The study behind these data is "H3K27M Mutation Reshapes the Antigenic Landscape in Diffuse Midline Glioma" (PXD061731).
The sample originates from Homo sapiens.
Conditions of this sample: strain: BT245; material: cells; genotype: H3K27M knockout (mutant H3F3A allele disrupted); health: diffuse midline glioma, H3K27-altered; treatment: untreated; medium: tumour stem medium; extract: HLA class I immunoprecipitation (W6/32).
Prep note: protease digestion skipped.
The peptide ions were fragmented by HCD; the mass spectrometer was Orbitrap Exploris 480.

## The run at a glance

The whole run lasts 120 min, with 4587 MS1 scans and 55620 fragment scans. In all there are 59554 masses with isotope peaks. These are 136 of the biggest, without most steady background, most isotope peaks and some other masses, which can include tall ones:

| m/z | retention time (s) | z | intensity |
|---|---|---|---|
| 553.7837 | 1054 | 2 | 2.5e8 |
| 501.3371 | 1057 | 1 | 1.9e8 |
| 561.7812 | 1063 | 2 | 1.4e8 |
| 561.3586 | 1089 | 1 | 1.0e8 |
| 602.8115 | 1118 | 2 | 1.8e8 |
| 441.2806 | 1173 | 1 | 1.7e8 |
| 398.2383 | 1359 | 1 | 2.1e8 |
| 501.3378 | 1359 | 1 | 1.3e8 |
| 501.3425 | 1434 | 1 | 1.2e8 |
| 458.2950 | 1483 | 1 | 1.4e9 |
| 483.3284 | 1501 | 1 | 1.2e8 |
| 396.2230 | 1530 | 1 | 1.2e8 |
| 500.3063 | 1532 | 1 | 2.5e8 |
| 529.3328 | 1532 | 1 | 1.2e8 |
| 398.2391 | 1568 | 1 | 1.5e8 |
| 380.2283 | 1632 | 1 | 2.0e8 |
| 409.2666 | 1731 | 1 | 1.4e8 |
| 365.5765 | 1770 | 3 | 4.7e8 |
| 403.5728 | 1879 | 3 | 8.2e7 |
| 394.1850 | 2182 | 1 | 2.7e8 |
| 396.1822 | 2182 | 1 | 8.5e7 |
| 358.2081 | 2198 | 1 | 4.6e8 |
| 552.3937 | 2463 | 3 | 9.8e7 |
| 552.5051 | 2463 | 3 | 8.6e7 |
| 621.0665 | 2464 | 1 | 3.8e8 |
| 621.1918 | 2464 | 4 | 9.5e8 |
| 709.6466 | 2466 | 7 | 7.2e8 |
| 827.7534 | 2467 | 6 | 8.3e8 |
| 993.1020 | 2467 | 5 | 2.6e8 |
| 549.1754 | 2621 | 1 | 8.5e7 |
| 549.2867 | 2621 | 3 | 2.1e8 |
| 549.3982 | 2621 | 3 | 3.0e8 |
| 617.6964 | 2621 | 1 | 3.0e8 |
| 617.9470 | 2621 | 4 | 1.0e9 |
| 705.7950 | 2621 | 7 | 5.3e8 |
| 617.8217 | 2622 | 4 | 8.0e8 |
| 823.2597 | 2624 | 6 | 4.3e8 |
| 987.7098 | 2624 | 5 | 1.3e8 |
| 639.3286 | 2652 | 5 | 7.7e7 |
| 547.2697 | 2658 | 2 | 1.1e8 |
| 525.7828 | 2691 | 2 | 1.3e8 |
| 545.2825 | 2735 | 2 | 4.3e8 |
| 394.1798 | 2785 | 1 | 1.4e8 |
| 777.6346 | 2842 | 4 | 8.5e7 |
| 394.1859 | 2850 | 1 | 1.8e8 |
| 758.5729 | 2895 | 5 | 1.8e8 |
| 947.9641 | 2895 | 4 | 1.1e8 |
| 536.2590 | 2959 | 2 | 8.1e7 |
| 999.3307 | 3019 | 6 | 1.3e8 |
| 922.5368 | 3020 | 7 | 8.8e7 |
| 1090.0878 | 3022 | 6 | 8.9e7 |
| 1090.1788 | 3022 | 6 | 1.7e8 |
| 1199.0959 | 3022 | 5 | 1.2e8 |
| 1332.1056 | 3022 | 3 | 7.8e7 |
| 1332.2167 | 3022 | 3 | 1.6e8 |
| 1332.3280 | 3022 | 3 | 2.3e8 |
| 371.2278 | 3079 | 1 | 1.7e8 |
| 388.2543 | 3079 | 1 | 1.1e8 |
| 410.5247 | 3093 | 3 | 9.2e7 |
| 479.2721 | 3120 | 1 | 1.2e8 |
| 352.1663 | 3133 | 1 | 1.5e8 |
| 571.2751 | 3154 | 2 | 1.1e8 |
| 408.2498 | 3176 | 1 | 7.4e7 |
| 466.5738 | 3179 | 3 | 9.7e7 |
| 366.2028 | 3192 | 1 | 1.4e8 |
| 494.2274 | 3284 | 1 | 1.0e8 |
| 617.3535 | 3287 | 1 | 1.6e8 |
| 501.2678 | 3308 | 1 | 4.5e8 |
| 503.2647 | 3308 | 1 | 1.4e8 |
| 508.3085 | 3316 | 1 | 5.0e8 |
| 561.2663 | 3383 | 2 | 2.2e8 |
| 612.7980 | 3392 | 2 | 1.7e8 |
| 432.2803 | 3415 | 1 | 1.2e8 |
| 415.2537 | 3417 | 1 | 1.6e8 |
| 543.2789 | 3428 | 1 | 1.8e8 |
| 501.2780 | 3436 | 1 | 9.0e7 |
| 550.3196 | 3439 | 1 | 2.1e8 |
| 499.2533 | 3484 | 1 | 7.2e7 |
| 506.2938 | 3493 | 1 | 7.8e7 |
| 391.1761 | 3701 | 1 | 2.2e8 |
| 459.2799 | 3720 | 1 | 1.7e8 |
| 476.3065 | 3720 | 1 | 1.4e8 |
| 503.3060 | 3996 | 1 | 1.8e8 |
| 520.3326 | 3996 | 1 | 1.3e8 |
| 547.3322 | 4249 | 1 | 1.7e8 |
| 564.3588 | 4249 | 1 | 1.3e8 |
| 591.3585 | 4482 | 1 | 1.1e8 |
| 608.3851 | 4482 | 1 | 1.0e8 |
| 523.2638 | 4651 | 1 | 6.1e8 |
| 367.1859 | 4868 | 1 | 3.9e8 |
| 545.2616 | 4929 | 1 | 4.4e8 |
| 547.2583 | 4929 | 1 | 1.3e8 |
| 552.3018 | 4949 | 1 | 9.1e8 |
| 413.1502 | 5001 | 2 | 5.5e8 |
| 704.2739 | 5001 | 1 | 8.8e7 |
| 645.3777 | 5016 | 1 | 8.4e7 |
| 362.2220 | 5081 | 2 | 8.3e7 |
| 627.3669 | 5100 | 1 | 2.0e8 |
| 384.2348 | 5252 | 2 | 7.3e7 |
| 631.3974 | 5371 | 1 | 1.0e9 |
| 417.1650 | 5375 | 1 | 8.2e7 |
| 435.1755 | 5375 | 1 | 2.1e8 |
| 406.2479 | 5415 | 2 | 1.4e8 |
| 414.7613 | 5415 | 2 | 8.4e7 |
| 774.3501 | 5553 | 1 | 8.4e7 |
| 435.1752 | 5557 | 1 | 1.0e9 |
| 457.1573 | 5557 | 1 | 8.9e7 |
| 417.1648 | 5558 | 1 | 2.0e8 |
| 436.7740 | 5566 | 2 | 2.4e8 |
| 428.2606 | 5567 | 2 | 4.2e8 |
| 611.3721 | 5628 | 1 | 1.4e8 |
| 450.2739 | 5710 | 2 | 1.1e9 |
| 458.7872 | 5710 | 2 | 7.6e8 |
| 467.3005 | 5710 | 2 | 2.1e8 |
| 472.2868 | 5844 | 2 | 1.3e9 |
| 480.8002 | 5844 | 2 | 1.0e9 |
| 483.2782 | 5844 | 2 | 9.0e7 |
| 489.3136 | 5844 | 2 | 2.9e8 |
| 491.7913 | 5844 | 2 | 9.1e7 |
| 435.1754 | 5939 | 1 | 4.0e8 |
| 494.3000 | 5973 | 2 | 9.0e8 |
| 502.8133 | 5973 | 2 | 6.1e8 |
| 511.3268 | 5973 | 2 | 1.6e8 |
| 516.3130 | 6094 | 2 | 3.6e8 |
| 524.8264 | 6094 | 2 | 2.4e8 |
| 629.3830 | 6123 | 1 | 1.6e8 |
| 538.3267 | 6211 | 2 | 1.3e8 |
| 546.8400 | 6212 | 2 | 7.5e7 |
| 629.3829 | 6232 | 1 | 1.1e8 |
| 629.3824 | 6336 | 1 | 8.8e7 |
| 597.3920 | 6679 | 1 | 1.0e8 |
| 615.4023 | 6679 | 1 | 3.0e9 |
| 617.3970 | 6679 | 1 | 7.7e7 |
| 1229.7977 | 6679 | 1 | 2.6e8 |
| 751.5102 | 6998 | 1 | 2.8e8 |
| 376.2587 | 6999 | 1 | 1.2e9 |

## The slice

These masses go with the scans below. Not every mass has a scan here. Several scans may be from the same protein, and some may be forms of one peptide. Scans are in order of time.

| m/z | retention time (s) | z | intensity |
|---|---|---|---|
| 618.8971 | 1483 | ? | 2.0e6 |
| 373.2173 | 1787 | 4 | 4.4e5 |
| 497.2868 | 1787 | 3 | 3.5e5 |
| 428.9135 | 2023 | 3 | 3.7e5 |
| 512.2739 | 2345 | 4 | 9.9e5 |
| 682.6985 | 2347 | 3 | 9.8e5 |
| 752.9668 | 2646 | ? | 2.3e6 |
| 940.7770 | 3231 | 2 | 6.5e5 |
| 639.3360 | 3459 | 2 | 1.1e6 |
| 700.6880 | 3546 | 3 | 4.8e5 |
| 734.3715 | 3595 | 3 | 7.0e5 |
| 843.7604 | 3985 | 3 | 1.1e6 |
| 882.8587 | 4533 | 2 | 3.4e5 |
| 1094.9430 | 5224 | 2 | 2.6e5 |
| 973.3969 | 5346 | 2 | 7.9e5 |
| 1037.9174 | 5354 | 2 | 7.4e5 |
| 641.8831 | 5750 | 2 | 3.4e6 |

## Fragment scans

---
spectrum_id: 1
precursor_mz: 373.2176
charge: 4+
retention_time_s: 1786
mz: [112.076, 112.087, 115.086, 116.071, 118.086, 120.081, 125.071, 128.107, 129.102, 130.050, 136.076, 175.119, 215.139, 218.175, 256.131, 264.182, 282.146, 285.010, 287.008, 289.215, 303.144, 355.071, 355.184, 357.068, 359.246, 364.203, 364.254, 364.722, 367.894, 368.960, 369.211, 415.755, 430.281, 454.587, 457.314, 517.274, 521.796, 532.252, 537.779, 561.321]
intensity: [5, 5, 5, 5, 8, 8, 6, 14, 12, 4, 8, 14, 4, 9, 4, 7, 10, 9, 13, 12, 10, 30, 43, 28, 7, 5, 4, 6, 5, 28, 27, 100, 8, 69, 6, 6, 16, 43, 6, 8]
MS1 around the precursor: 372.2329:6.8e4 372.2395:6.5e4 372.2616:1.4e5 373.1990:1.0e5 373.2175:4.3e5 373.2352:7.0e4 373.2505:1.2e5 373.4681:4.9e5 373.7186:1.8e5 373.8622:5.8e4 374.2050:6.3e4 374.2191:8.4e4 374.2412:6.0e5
Hits:
- KYRPDLRMAAIR | high, 98%
Source protein: Large ribosomal subunit protein eL28 (RPL28, P46779)
What each peak is:
175.12: y1 +R
430.28: y4 +AAI
561.32: y5 +M
415.76: y7++ +LR
521.80: y9++ +PD
454.59: y11+++ +YR
368.96: precursor-NH3++++
532.25: int YRPD
112.09: imm R-NH3
136.08: imm Y
369.21: precursor-NH3++++ isotope

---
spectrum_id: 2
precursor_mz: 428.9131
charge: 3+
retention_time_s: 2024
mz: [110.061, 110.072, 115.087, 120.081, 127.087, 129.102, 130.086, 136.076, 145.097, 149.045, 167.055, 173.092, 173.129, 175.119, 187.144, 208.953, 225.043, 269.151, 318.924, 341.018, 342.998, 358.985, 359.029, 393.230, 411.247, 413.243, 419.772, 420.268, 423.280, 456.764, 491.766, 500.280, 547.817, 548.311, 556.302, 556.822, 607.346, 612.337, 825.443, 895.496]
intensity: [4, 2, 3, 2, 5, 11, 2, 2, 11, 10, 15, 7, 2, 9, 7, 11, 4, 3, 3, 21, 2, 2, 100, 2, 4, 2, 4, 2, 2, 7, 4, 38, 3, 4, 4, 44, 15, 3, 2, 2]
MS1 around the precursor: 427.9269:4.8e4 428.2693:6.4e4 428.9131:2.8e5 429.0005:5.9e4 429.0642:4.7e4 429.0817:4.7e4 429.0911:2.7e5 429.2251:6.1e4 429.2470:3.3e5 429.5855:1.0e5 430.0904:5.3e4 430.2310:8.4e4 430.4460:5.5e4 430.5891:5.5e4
Hits:
- ATLSSIRHMIR | high, 99%
Source protein: Large ribosomal subunit protein eL28 (RPL28, P46779)
What each peak is:
175.12: y1 +R
556.30: y4 +HMI
413.24: y6++ +IR
456.76: y7++ +S
500.28: y8++ +S
556.82: y9++ +L
607.35: y10++ +T
173.09: b2 +AT
895.50: y7-NH3
491.77: y8-NH3++
547.82: y9-H2O++
548.31: y9-NH3++
145.10: a2
110.07: imm H

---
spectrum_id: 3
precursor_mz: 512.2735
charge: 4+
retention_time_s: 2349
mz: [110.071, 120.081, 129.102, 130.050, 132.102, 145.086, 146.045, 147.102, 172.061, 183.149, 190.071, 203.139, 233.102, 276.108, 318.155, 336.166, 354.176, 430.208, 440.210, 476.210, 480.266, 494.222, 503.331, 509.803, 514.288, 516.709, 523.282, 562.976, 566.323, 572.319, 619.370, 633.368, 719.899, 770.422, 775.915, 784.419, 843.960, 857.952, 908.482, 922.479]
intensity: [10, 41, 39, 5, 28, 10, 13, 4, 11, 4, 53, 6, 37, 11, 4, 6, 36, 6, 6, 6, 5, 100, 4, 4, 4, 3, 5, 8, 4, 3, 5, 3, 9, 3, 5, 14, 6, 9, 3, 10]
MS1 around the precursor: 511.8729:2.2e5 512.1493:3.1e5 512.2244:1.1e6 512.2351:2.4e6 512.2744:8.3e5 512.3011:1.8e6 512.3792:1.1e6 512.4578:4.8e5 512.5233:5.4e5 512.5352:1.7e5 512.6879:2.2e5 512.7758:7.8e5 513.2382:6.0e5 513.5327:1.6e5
Hits:
- QIRQGNTKQRIDEFEAL | fairly high, 90%
Source protein: Ezrin (EZR, P15311)
What each peak is:
132.10: y1 +L
203.14: y2 +A
719.90: b12++
480.27: b12+++
784.42: b13++ +E
523.28: b13+++
857.95: b14++ +F
922.48: b15++ +E
120.08: imm F

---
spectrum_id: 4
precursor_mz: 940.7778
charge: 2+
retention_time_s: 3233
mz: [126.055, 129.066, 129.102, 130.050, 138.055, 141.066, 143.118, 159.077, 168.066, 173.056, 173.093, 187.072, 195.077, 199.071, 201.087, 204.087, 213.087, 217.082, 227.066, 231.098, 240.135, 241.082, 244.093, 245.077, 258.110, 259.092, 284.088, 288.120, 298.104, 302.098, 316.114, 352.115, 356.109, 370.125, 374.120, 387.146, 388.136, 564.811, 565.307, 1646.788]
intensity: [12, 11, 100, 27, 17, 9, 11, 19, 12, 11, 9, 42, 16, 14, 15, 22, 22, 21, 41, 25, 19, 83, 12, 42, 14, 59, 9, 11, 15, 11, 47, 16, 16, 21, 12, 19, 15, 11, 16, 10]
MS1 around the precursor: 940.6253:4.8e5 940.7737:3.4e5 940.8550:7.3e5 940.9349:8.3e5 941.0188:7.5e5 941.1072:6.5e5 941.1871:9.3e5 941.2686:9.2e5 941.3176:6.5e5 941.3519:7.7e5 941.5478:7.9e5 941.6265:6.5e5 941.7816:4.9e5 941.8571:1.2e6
Hits: no reliable match

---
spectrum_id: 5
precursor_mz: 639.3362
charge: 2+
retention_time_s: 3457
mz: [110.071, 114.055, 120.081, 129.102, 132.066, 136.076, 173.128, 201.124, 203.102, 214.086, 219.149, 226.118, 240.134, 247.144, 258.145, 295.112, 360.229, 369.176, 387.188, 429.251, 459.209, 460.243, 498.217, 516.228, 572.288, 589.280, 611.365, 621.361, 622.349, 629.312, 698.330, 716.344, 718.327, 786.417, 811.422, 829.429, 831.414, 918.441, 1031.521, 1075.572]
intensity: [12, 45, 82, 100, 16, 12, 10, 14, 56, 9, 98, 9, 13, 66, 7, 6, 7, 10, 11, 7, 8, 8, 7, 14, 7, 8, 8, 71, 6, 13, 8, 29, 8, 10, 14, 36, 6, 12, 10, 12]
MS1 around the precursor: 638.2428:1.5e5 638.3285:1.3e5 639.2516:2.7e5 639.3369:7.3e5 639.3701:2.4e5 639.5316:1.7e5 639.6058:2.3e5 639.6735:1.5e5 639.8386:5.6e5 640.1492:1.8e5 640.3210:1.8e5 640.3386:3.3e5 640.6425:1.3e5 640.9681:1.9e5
Hits:
- FVLSLEEKEPS | high, 99%
Source protein: Thymocyte nuclear protein 1 (THYN1, Q9P016)
What each peak is:
203.10: y2 +PS
460.24: y4 +KE
589.28: y5 +E
718.33: y6 +E
831.41: y7 +L
918.44: y8 +S
1031.52: y9 +L
247.14: b2 +FV
360.23: b3 +L
1075.57: b9
429.25: b4-H2O
219.15: a2
173.13: int LS-CO
201.12: int LS
240.13: int EK-H2O
258.15: int EK
369.18: int EEK-H2O
387.19: int EEK
459.21: int SLEE
516.23: int EEKE
120.08: imm F

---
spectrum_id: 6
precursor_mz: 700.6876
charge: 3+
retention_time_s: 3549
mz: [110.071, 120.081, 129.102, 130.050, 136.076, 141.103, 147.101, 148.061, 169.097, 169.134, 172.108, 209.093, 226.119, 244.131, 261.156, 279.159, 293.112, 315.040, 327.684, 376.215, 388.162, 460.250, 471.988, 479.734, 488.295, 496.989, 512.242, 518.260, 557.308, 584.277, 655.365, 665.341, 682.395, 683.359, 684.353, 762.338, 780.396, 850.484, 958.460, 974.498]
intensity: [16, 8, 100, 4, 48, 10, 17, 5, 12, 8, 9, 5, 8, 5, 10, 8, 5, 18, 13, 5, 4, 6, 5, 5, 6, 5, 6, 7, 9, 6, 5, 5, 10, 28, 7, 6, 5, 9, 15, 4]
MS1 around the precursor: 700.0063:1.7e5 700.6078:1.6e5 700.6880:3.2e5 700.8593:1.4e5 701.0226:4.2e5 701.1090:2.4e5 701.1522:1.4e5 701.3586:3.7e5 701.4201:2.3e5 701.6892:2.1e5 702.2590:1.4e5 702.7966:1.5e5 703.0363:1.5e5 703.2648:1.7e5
Hits:
- APPPPPPPVYEPVSYHVQE | fairly high, 90%
Source protein: Ezrin (EZR, P15311)
What each peak is:
148.06: y1 +E
512.24: y4 +HVQ
762.34: y6 +SY
958.46: y8 +PV
479.73: y8++
169.10: b2 +AP
460.25: b5 +PPP
557.31: b6 +P
850.48: b9 +PPV
130.05: y1-H2O
141.10: a2
388.16: int SYH
584.28: int PVSYH
110.07: imm H
136.08: imm Y

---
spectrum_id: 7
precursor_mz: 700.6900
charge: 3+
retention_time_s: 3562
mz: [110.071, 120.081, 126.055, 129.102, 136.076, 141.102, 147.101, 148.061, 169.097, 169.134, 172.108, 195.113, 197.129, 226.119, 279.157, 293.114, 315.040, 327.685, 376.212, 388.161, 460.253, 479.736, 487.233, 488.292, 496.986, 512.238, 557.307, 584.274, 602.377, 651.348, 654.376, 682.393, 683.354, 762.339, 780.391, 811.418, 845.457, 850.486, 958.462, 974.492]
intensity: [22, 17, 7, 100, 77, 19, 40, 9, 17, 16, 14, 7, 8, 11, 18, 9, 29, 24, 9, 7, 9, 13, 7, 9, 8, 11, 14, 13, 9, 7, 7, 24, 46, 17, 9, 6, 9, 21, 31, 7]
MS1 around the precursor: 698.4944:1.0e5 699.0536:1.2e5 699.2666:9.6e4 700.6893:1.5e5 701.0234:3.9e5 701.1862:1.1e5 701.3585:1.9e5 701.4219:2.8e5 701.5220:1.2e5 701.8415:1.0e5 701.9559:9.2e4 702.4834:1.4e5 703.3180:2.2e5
Same precursor as scan 6 and at about the same time. Shared peaks include that scan's b5, b6, b9, y1, y4, y6, y8 and y8++.
Hits:
- APPPPPPPVYEPVSYHVQE | fairly high, 90%
Source protein: Ezrin (EZR, P15311)
What each peak is:
148.06: y1 +E
512.24: y4 +HVQ
762.34: y6 +SY
958.46: y8 +PV
479.74: y8++
169.10: b2 +AP
460.25: b5 +PPP
557.31: b6 +P
850.49: b9 +PPV
141.10: a2
388.16: int SYH
487.23: int VSYH
651.35: int PPPPVY
683.35: int PVSYHV
110.07: imm H
136.08: imm Y

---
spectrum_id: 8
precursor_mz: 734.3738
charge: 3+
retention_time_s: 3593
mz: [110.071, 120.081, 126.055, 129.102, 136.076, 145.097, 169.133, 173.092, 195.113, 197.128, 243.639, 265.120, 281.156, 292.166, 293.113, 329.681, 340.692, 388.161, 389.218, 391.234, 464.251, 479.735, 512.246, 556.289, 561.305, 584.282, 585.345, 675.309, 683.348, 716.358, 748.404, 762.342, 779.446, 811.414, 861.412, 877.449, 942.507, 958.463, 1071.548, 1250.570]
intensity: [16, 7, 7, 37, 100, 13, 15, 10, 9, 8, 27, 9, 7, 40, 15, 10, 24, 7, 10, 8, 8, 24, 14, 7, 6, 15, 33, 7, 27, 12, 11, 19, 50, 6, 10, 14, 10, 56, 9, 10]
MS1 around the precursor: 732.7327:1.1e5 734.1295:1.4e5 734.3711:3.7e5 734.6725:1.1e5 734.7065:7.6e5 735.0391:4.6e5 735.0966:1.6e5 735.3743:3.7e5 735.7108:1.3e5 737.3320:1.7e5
Compared with scan 7, the neutral mass is about 101.05 Da heavier. Shared peaks include scan 7's y4, y6, y8 and y8++. Moved by the same mass: that scan's b5 to 561.31 (b6 here).
Hits:
- TAPPPPPPPVYEPVSYHVQE | fairly high, 90%
Source protein: Ezrin (EZR, P15311)
What each peak is:
512.25: y4
675.31: y5 +Y
762.34: y6 +S
861.41: y7 +V
958.46: y8 +P
479.74: y8++
1250.57: y10 +YE
173.09: b2 +TA
464.25: b5 +PPP
561.31: b6 +P
145.10: a2
169.13: int PV-CO
195.11: int PP
197.13: int PV
265.12: int YE-CO
292.17: int PPP
293.11: int YE
388.16: int SYH
389.22: int PPPP
391.23: int PPPV
584.28: int PVSYH
683.35: int PVSYHV
110.07: imm H
136.08: imm Y

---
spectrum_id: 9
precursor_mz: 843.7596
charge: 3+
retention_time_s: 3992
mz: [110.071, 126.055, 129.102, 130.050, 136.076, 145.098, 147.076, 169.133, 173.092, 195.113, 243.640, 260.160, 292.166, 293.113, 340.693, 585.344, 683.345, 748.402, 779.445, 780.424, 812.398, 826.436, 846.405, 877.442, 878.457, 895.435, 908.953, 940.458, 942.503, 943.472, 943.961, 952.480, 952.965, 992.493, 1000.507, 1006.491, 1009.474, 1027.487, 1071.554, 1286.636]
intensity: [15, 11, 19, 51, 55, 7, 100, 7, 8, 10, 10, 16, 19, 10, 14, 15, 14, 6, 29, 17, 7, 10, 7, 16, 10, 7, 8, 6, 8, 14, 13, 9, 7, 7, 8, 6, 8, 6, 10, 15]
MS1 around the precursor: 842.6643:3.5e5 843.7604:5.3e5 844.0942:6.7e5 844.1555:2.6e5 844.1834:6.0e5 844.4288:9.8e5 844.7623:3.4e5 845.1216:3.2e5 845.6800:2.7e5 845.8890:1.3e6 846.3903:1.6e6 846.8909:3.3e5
Hits:
- TAPPPPPPPVYEPVSYHVQESLQ | low, 60%
Source protein: Ezrin (EZR, P15311), if the peptide is right
What each peak is:
147.08: y1 +Q
260.16: y2 +L
1286.64: y11
173.09: b2 +TA
130.05: y1-NH3
145.10: a2
195.11: int PP
292.17: int PPP
293.11: int YE
110.07: imm H
136.08: imm Y

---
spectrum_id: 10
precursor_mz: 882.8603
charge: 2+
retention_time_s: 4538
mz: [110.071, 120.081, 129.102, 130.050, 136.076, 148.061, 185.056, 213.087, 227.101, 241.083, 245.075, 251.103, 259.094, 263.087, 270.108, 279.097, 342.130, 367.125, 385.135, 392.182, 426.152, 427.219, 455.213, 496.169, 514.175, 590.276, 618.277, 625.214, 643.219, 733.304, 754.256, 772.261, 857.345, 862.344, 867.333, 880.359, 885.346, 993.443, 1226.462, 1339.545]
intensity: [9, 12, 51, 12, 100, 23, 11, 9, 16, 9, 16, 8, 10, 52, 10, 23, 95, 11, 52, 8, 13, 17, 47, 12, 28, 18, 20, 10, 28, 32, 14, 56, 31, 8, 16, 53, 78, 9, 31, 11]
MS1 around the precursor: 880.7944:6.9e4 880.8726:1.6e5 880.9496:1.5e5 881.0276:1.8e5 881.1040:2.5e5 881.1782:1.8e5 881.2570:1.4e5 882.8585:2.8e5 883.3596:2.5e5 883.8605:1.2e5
Hits:
- PDGDEEELPEDLYDE | fairly high, 90%
Source protein: Large ribosomal subunit protein uL3m (MRPL3, P09001)
What each peak is:
148.06: y1 +E
263.09: y2 +D
426.15: y3 +Y
880.36: y7
993.44: y8 +L
213.09: b2 +PD
270.11: b3 +G
385.14: b4 +D
514.18: b5 +E
643.22: b6 +E
772.26: b7 +E
885.35: b8 +L
1226.46: b11 +PED
1339.55: b12 +L
130.05: y1-H2O
245.08: y2-H2O
862.34: y7-H2O
367.13: b4-H2O
496.17: b5-H2O
625.21: b6-H2O
754.26: b7-H2O
867.33: b8-H2O
227.10: int PE
241.08: int EE-H2O
251.10: int YD-CO
259.09: int EE
279.10: int YD
342.13: int PED
392.18: int DLY
455.21: int LPED
618.28: int PEDLY
733.30: int PEDLYD
136.08: imm Y

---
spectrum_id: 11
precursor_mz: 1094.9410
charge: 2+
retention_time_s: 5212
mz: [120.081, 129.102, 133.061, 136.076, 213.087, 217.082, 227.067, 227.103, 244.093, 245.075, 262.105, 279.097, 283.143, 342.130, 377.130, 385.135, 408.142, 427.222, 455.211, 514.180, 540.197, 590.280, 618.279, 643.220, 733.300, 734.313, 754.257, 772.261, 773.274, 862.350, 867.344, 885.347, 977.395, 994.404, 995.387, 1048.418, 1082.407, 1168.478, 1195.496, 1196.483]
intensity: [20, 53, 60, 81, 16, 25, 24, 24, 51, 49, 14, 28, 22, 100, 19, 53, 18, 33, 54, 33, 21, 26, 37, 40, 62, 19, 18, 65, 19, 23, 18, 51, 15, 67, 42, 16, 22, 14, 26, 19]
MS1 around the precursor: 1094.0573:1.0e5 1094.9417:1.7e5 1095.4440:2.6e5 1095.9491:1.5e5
Hits:
- YFPDGDEEELPEDLYDEN | fairly high, 90%
Source protein: Large ribosomal subunit protein uL3m (MRPL3, P09001)
What each peak is:
133.06: y1 +N
262.11: y2 +E
377.13: y3 +D
540.20: y4 +Y
994.40: y8
1082.41: b9
1195.50: b10 +L
244.09: y2-H2O
245.08: y2-NH3
283.14: a2
342.13: int PED
385.14: int PDGD
408.14: int YDE
514.18: int PDGDE
618.28: int PEDLY
643.22: int PDGDEE
120.08: imm F
136.08: imm Y

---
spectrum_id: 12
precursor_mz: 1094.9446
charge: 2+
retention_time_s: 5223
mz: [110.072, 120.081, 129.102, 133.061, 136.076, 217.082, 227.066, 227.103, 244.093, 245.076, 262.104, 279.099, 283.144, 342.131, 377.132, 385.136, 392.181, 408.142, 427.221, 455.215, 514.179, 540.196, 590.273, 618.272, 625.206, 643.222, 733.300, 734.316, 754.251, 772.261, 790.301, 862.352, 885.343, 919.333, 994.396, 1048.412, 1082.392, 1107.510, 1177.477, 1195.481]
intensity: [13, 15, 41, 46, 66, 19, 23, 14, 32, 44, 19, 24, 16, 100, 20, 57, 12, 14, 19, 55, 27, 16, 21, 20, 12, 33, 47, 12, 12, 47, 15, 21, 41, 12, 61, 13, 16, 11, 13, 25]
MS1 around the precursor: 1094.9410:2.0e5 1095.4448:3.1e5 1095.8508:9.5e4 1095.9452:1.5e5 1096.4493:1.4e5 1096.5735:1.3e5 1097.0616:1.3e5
Same precursor as scan 11 and at about the same time. Recurring here: that scan's b9, b10, y1, y2, y3, y4 and y8.
Hits:
- YFPDGDEEELPEDLYDEN | fairly high, 90%
Source protein: Large ribosomal subunit protein uL3m (MRPL3, P09001)
What each peak is:
133.06: y1 +N
262.10: y2 +E
377.13: y3 +D
540.20: y4 +Y
994.40: y8
1082.39: b9
1195.48: b10 +L
244.09: y2-H2O
245.08: y2-NH3
1177.48: b10-H2O
283.14: a2
342.13: int PED
385.14: int PDGD
392.18: int DLY
408.14: int YDE
455.22: int LPED
514.18: int PDGDE
643.22: int PDGDEE
733.30: int PEDLYD
120.08: imm F
136.08: imm Y

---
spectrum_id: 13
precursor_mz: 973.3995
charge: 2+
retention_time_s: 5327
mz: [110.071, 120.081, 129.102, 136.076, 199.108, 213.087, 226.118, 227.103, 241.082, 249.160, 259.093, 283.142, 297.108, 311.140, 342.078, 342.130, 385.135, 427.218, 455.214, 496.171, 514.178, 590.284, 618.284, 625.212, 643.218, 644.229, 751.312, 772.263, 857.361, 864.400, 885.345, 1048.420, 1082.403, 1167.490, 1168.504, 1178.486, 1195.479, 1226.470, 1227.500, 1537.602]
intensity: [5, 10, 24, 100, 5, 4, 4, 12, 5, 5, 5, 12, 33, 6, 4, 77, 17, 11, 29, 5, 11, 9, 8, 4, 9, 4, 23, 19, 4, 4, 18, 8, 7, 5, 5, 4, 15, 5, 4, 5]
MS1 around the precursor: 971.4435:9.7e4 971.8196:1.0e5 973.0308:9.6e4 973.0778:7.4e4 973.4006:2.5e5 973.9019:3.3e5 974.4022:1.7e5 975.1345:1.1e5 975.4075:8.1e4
Compared with scan 11, the neutral mass is about 243.08 Da lighter. Shared peaks include that scan's b9 and b10. Shifted by that mass: scan 11's y4 to 297.11 (y2 here), y8 to 751.31 (y6 here).
Hits:
- YFPDGDEEELPEDLYD | fairly high, 90%
Source protein: Large ribosomal subunit protein uL3m (MRPL3, P09001)
What each peak is:
297.11: y2 +YD
751.31: y6
864.40: y7 +L
311.14: b2 +YF
1082.40: b9
1195.48: b10 +L
283.14: a2
1167.49: a10
342.13: int PED
385.14: int PDGD
455.21: int LPED
514.18: int PDGDE
643.22: int PDGDEE
120.08: imm F
136.08: imm Y

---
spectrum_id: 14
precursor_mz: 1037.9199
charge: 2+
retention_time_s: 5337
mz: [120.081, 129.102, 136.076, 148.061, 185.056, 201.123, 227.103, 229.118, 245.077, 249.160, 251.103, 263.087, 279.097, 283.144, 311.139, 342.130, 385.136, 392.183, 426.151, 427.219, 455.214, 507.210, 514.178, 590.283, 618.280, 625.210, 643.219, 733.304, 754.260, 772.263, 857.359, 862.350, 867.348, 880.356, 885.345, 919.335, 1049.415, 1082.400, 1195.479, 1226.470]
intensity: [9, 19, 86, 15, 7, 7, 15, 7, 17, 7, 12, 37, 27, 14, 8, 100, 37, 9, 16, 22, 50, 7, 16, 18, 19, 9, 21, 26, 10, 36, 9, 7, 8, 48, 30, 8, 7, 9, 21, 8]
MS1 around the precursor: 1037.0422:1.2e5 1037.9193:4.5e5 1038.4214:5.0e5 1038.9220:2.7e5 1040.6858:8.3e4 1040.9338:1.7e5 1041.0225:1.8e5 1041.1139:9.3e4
Relative to scan 11, this peptide measures about 114.04 Da lighter. Shared peaks include that scan's b9 and b10. Moved by the same mass: that scan's y2 to 148.06 (y1 here), y3 to 263.09 (y2 here), y4 to 426.15 (y3 here), y8 to 880.36 (y7 here).
Hits:
- YFPDGDEEELPEDLYDE | fairly high, 90%
Source protein: Large ribosomal subunit protein uL3m (MRPL3, P09001)
What each peak is:
148.06: y1 +E
263.09: y2 +D
426.15: y3 +Y
880.36: y7
311.14: b2 +YF
1082.40: b9
1195.48: b10 +L
245.08: y2-H2O
862.35: y7-H2O
283.14: a2
342.13: int PED
385.14: int PDGD
392.18: int DLY
455.21: int LPED
507.21: int DLYD
514.18: int PDGDE
618.28: int PEDLY
643.22: int PDGDEE
733.30: int PEDLYD
120.08: imm F
136.08: imm Y

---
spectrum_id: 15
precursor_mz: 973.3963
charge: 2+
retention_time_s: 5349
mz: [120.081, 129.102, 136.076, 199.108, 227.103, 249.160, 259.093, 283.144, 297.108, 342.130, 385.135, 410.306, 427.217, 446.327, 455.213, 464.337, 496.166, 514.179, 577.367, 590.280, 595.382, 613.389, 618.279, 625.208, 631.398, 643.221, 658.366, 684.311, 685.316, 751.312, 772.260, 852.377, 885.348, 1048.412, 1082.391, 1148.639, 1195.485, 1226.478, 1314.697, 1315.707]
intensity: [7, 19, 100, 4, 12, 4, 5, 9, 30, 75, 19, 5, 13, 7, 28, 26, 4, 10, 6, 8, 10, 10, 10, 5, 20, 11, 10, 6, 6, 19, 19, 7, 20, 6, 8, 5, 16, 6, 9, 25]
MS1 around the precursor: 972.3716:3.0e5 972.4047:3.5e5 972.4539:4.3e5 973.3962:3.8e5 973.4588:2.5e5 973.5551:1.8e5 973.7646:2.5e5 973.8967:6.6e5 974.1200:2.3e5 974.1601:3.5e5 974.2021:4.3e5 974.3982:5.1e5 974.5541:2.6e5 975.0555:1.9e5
Same precursor as scan 13 and at about the same time. Shared peaks include scan 13's b9, b10, y2 and y6.
Hits:
- YFPDGDEEELPEDLYD | low, 60%
Source protein: Large ribosomal subunit protein uL3m (MRPL3, P09001), if the peptide is right
What each peak is:
297.11: y2 +YD
751.31: y6
1082.39: b9
1195.49: b10 +L
283.14: a2
342.13: int PED
385.14: int PDGD
455.21: int LPED
514.18: int PDGDE
618.28: int PEDLY
643.22: int PDGDEE
120.08: imm F
136.08: imm Y

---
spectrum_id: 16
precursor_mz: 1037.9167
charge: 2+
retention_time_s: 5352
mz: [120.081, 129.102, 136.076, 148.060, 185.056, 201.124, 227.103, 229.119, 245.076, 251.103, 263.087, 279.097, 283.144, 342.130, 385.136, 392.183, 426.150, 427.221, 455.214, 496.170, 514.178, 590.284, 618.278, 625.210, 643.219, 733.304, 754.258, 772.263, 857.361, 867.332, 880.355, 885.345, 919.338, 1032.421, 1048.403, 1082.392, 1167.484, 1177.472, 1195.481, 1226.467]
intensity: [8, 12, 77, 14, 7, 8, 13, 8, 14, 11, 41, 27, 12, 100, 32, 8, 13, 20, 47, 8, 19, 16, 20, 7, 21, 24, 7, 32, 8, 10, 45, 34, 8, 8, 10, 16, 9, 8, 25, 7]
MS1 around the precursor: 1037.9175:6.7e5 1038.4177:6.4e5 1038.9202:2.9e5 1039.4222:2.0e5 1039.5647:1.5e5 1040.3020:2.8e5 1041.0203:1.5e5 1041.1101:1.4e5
Same precursor as scan 14 and at about the same time. The peaks in common include scan 14's b9, b10, y1, y2, y3 and y7.
Hits:
- YFPDGDEEELPEDLYDE | fairly high, 90%
Source protein: Large ribosomal subunit protein uL3m (MRPL3, P09001)
What each peak is:
148.06: y1 +E
263.09: y2 +D
426.15: y3 +Y
880.36: y7
1082.39: b9
1195.48: b10 +L
245.08: y2-H2O
1177.47: b10-H2O
283.14: a2
1167.48: a10
342.13: int PED
385.14: int PDGD
392.18: int DLY
455.21: int LPED
514.18: int PDGDE
618.28: int PEDLY
643.22: int PDGDEE
733.30: int PEDLYD
120.08: imm F
136.08: imm Y

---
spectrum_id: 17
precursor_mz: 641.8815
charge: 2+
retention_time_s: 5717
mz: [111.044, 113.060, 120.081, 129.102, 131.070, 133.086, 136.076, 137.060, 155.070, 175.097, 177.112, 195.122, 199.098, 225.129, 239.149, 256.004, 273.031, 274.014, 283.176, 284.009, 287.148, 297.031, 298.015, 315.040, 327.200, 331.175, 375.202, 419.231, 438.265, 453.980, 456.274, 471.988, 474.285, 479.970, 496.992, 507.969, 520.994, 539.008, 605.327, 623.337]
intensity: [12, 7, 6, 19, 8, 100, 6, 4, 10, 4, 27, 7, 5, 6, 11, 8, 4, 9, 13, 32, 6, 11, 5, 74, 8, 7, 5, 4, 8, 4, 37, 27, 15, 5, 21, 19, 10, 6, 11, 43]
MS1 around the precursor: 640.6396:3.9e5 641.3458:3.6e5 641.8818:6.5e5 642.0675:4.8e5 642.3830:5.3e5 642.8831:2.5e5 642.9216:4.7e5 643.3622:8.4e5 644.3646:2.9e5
Hits: not identified

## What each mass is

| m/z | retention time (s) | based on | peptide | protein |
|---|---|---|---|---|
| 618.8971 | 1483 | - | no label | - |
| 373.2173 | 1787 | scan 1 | KYRPDLRMAAIR | RPL28 |
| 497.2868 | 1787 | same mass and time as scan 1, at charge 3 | KYRPDLRMAAIR | RPL28 |
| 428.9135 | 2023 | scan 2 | ATLSSIRHMIR | RPL28 |
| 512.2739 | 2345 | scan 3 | QIRQGNTKQRIDEFEAL | EZR |
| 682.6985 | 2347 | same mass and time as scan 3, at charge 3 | QIRQGNTKQRIDEFEAL | EZR |
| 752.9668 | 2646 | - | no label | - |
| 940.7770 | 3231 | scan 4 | no label | - |
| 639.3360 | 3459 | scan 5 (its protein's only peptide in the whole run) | FVLSLEEKEPS | THYN1 (rests on one peptide) |
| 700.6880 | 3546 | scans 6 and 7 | APPPPPPPVYEPVSYHVQE | EZR |
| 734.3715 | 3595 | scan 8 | TAPPPPPPPVYEPVSYHVQE | EZR |
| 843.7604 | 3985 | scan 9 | TAPPPPPPPVYEPVSYHVQESLQ (uncertain) | EZR, if the peptide is right |
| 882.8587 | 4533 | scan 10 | PDGDEEELPEDLYDE | MRPL3 |
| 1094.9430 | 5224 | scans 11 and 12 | YFPDGDEEELPEDLYDEN | MRPL3 |
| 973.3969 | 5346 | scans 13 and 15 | YFPDGDEEELPEDLYD | MRPL3 |
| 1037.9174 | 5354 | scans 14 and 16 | YFPDGDEEELPEDLYDE | MRPL3 |
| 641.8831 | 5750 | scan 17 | no label | - |

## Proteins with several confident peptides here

- Scans 1 and 2: 2 peptides of Large ribosomal subunit protein eL28 (RPL28, P46779). These scans cover residues 88-98 and 101-112 of its 137 residues.
- Scans 3, 6, 7 and 8: 3 peptides of Ezrin (EZR, P15311). These scans cover residues 468-487 and 570-586 of its 586 residues. Scan 9 may belong here too.
- Scans 10, 11, 12, 13, 14 and 16: 4 peptides of Large ribosomal subunit protein uL3m (MRPL3, P09001). These scans cover residues 319-336 of its 348 residues. Scan 15 may belong here too.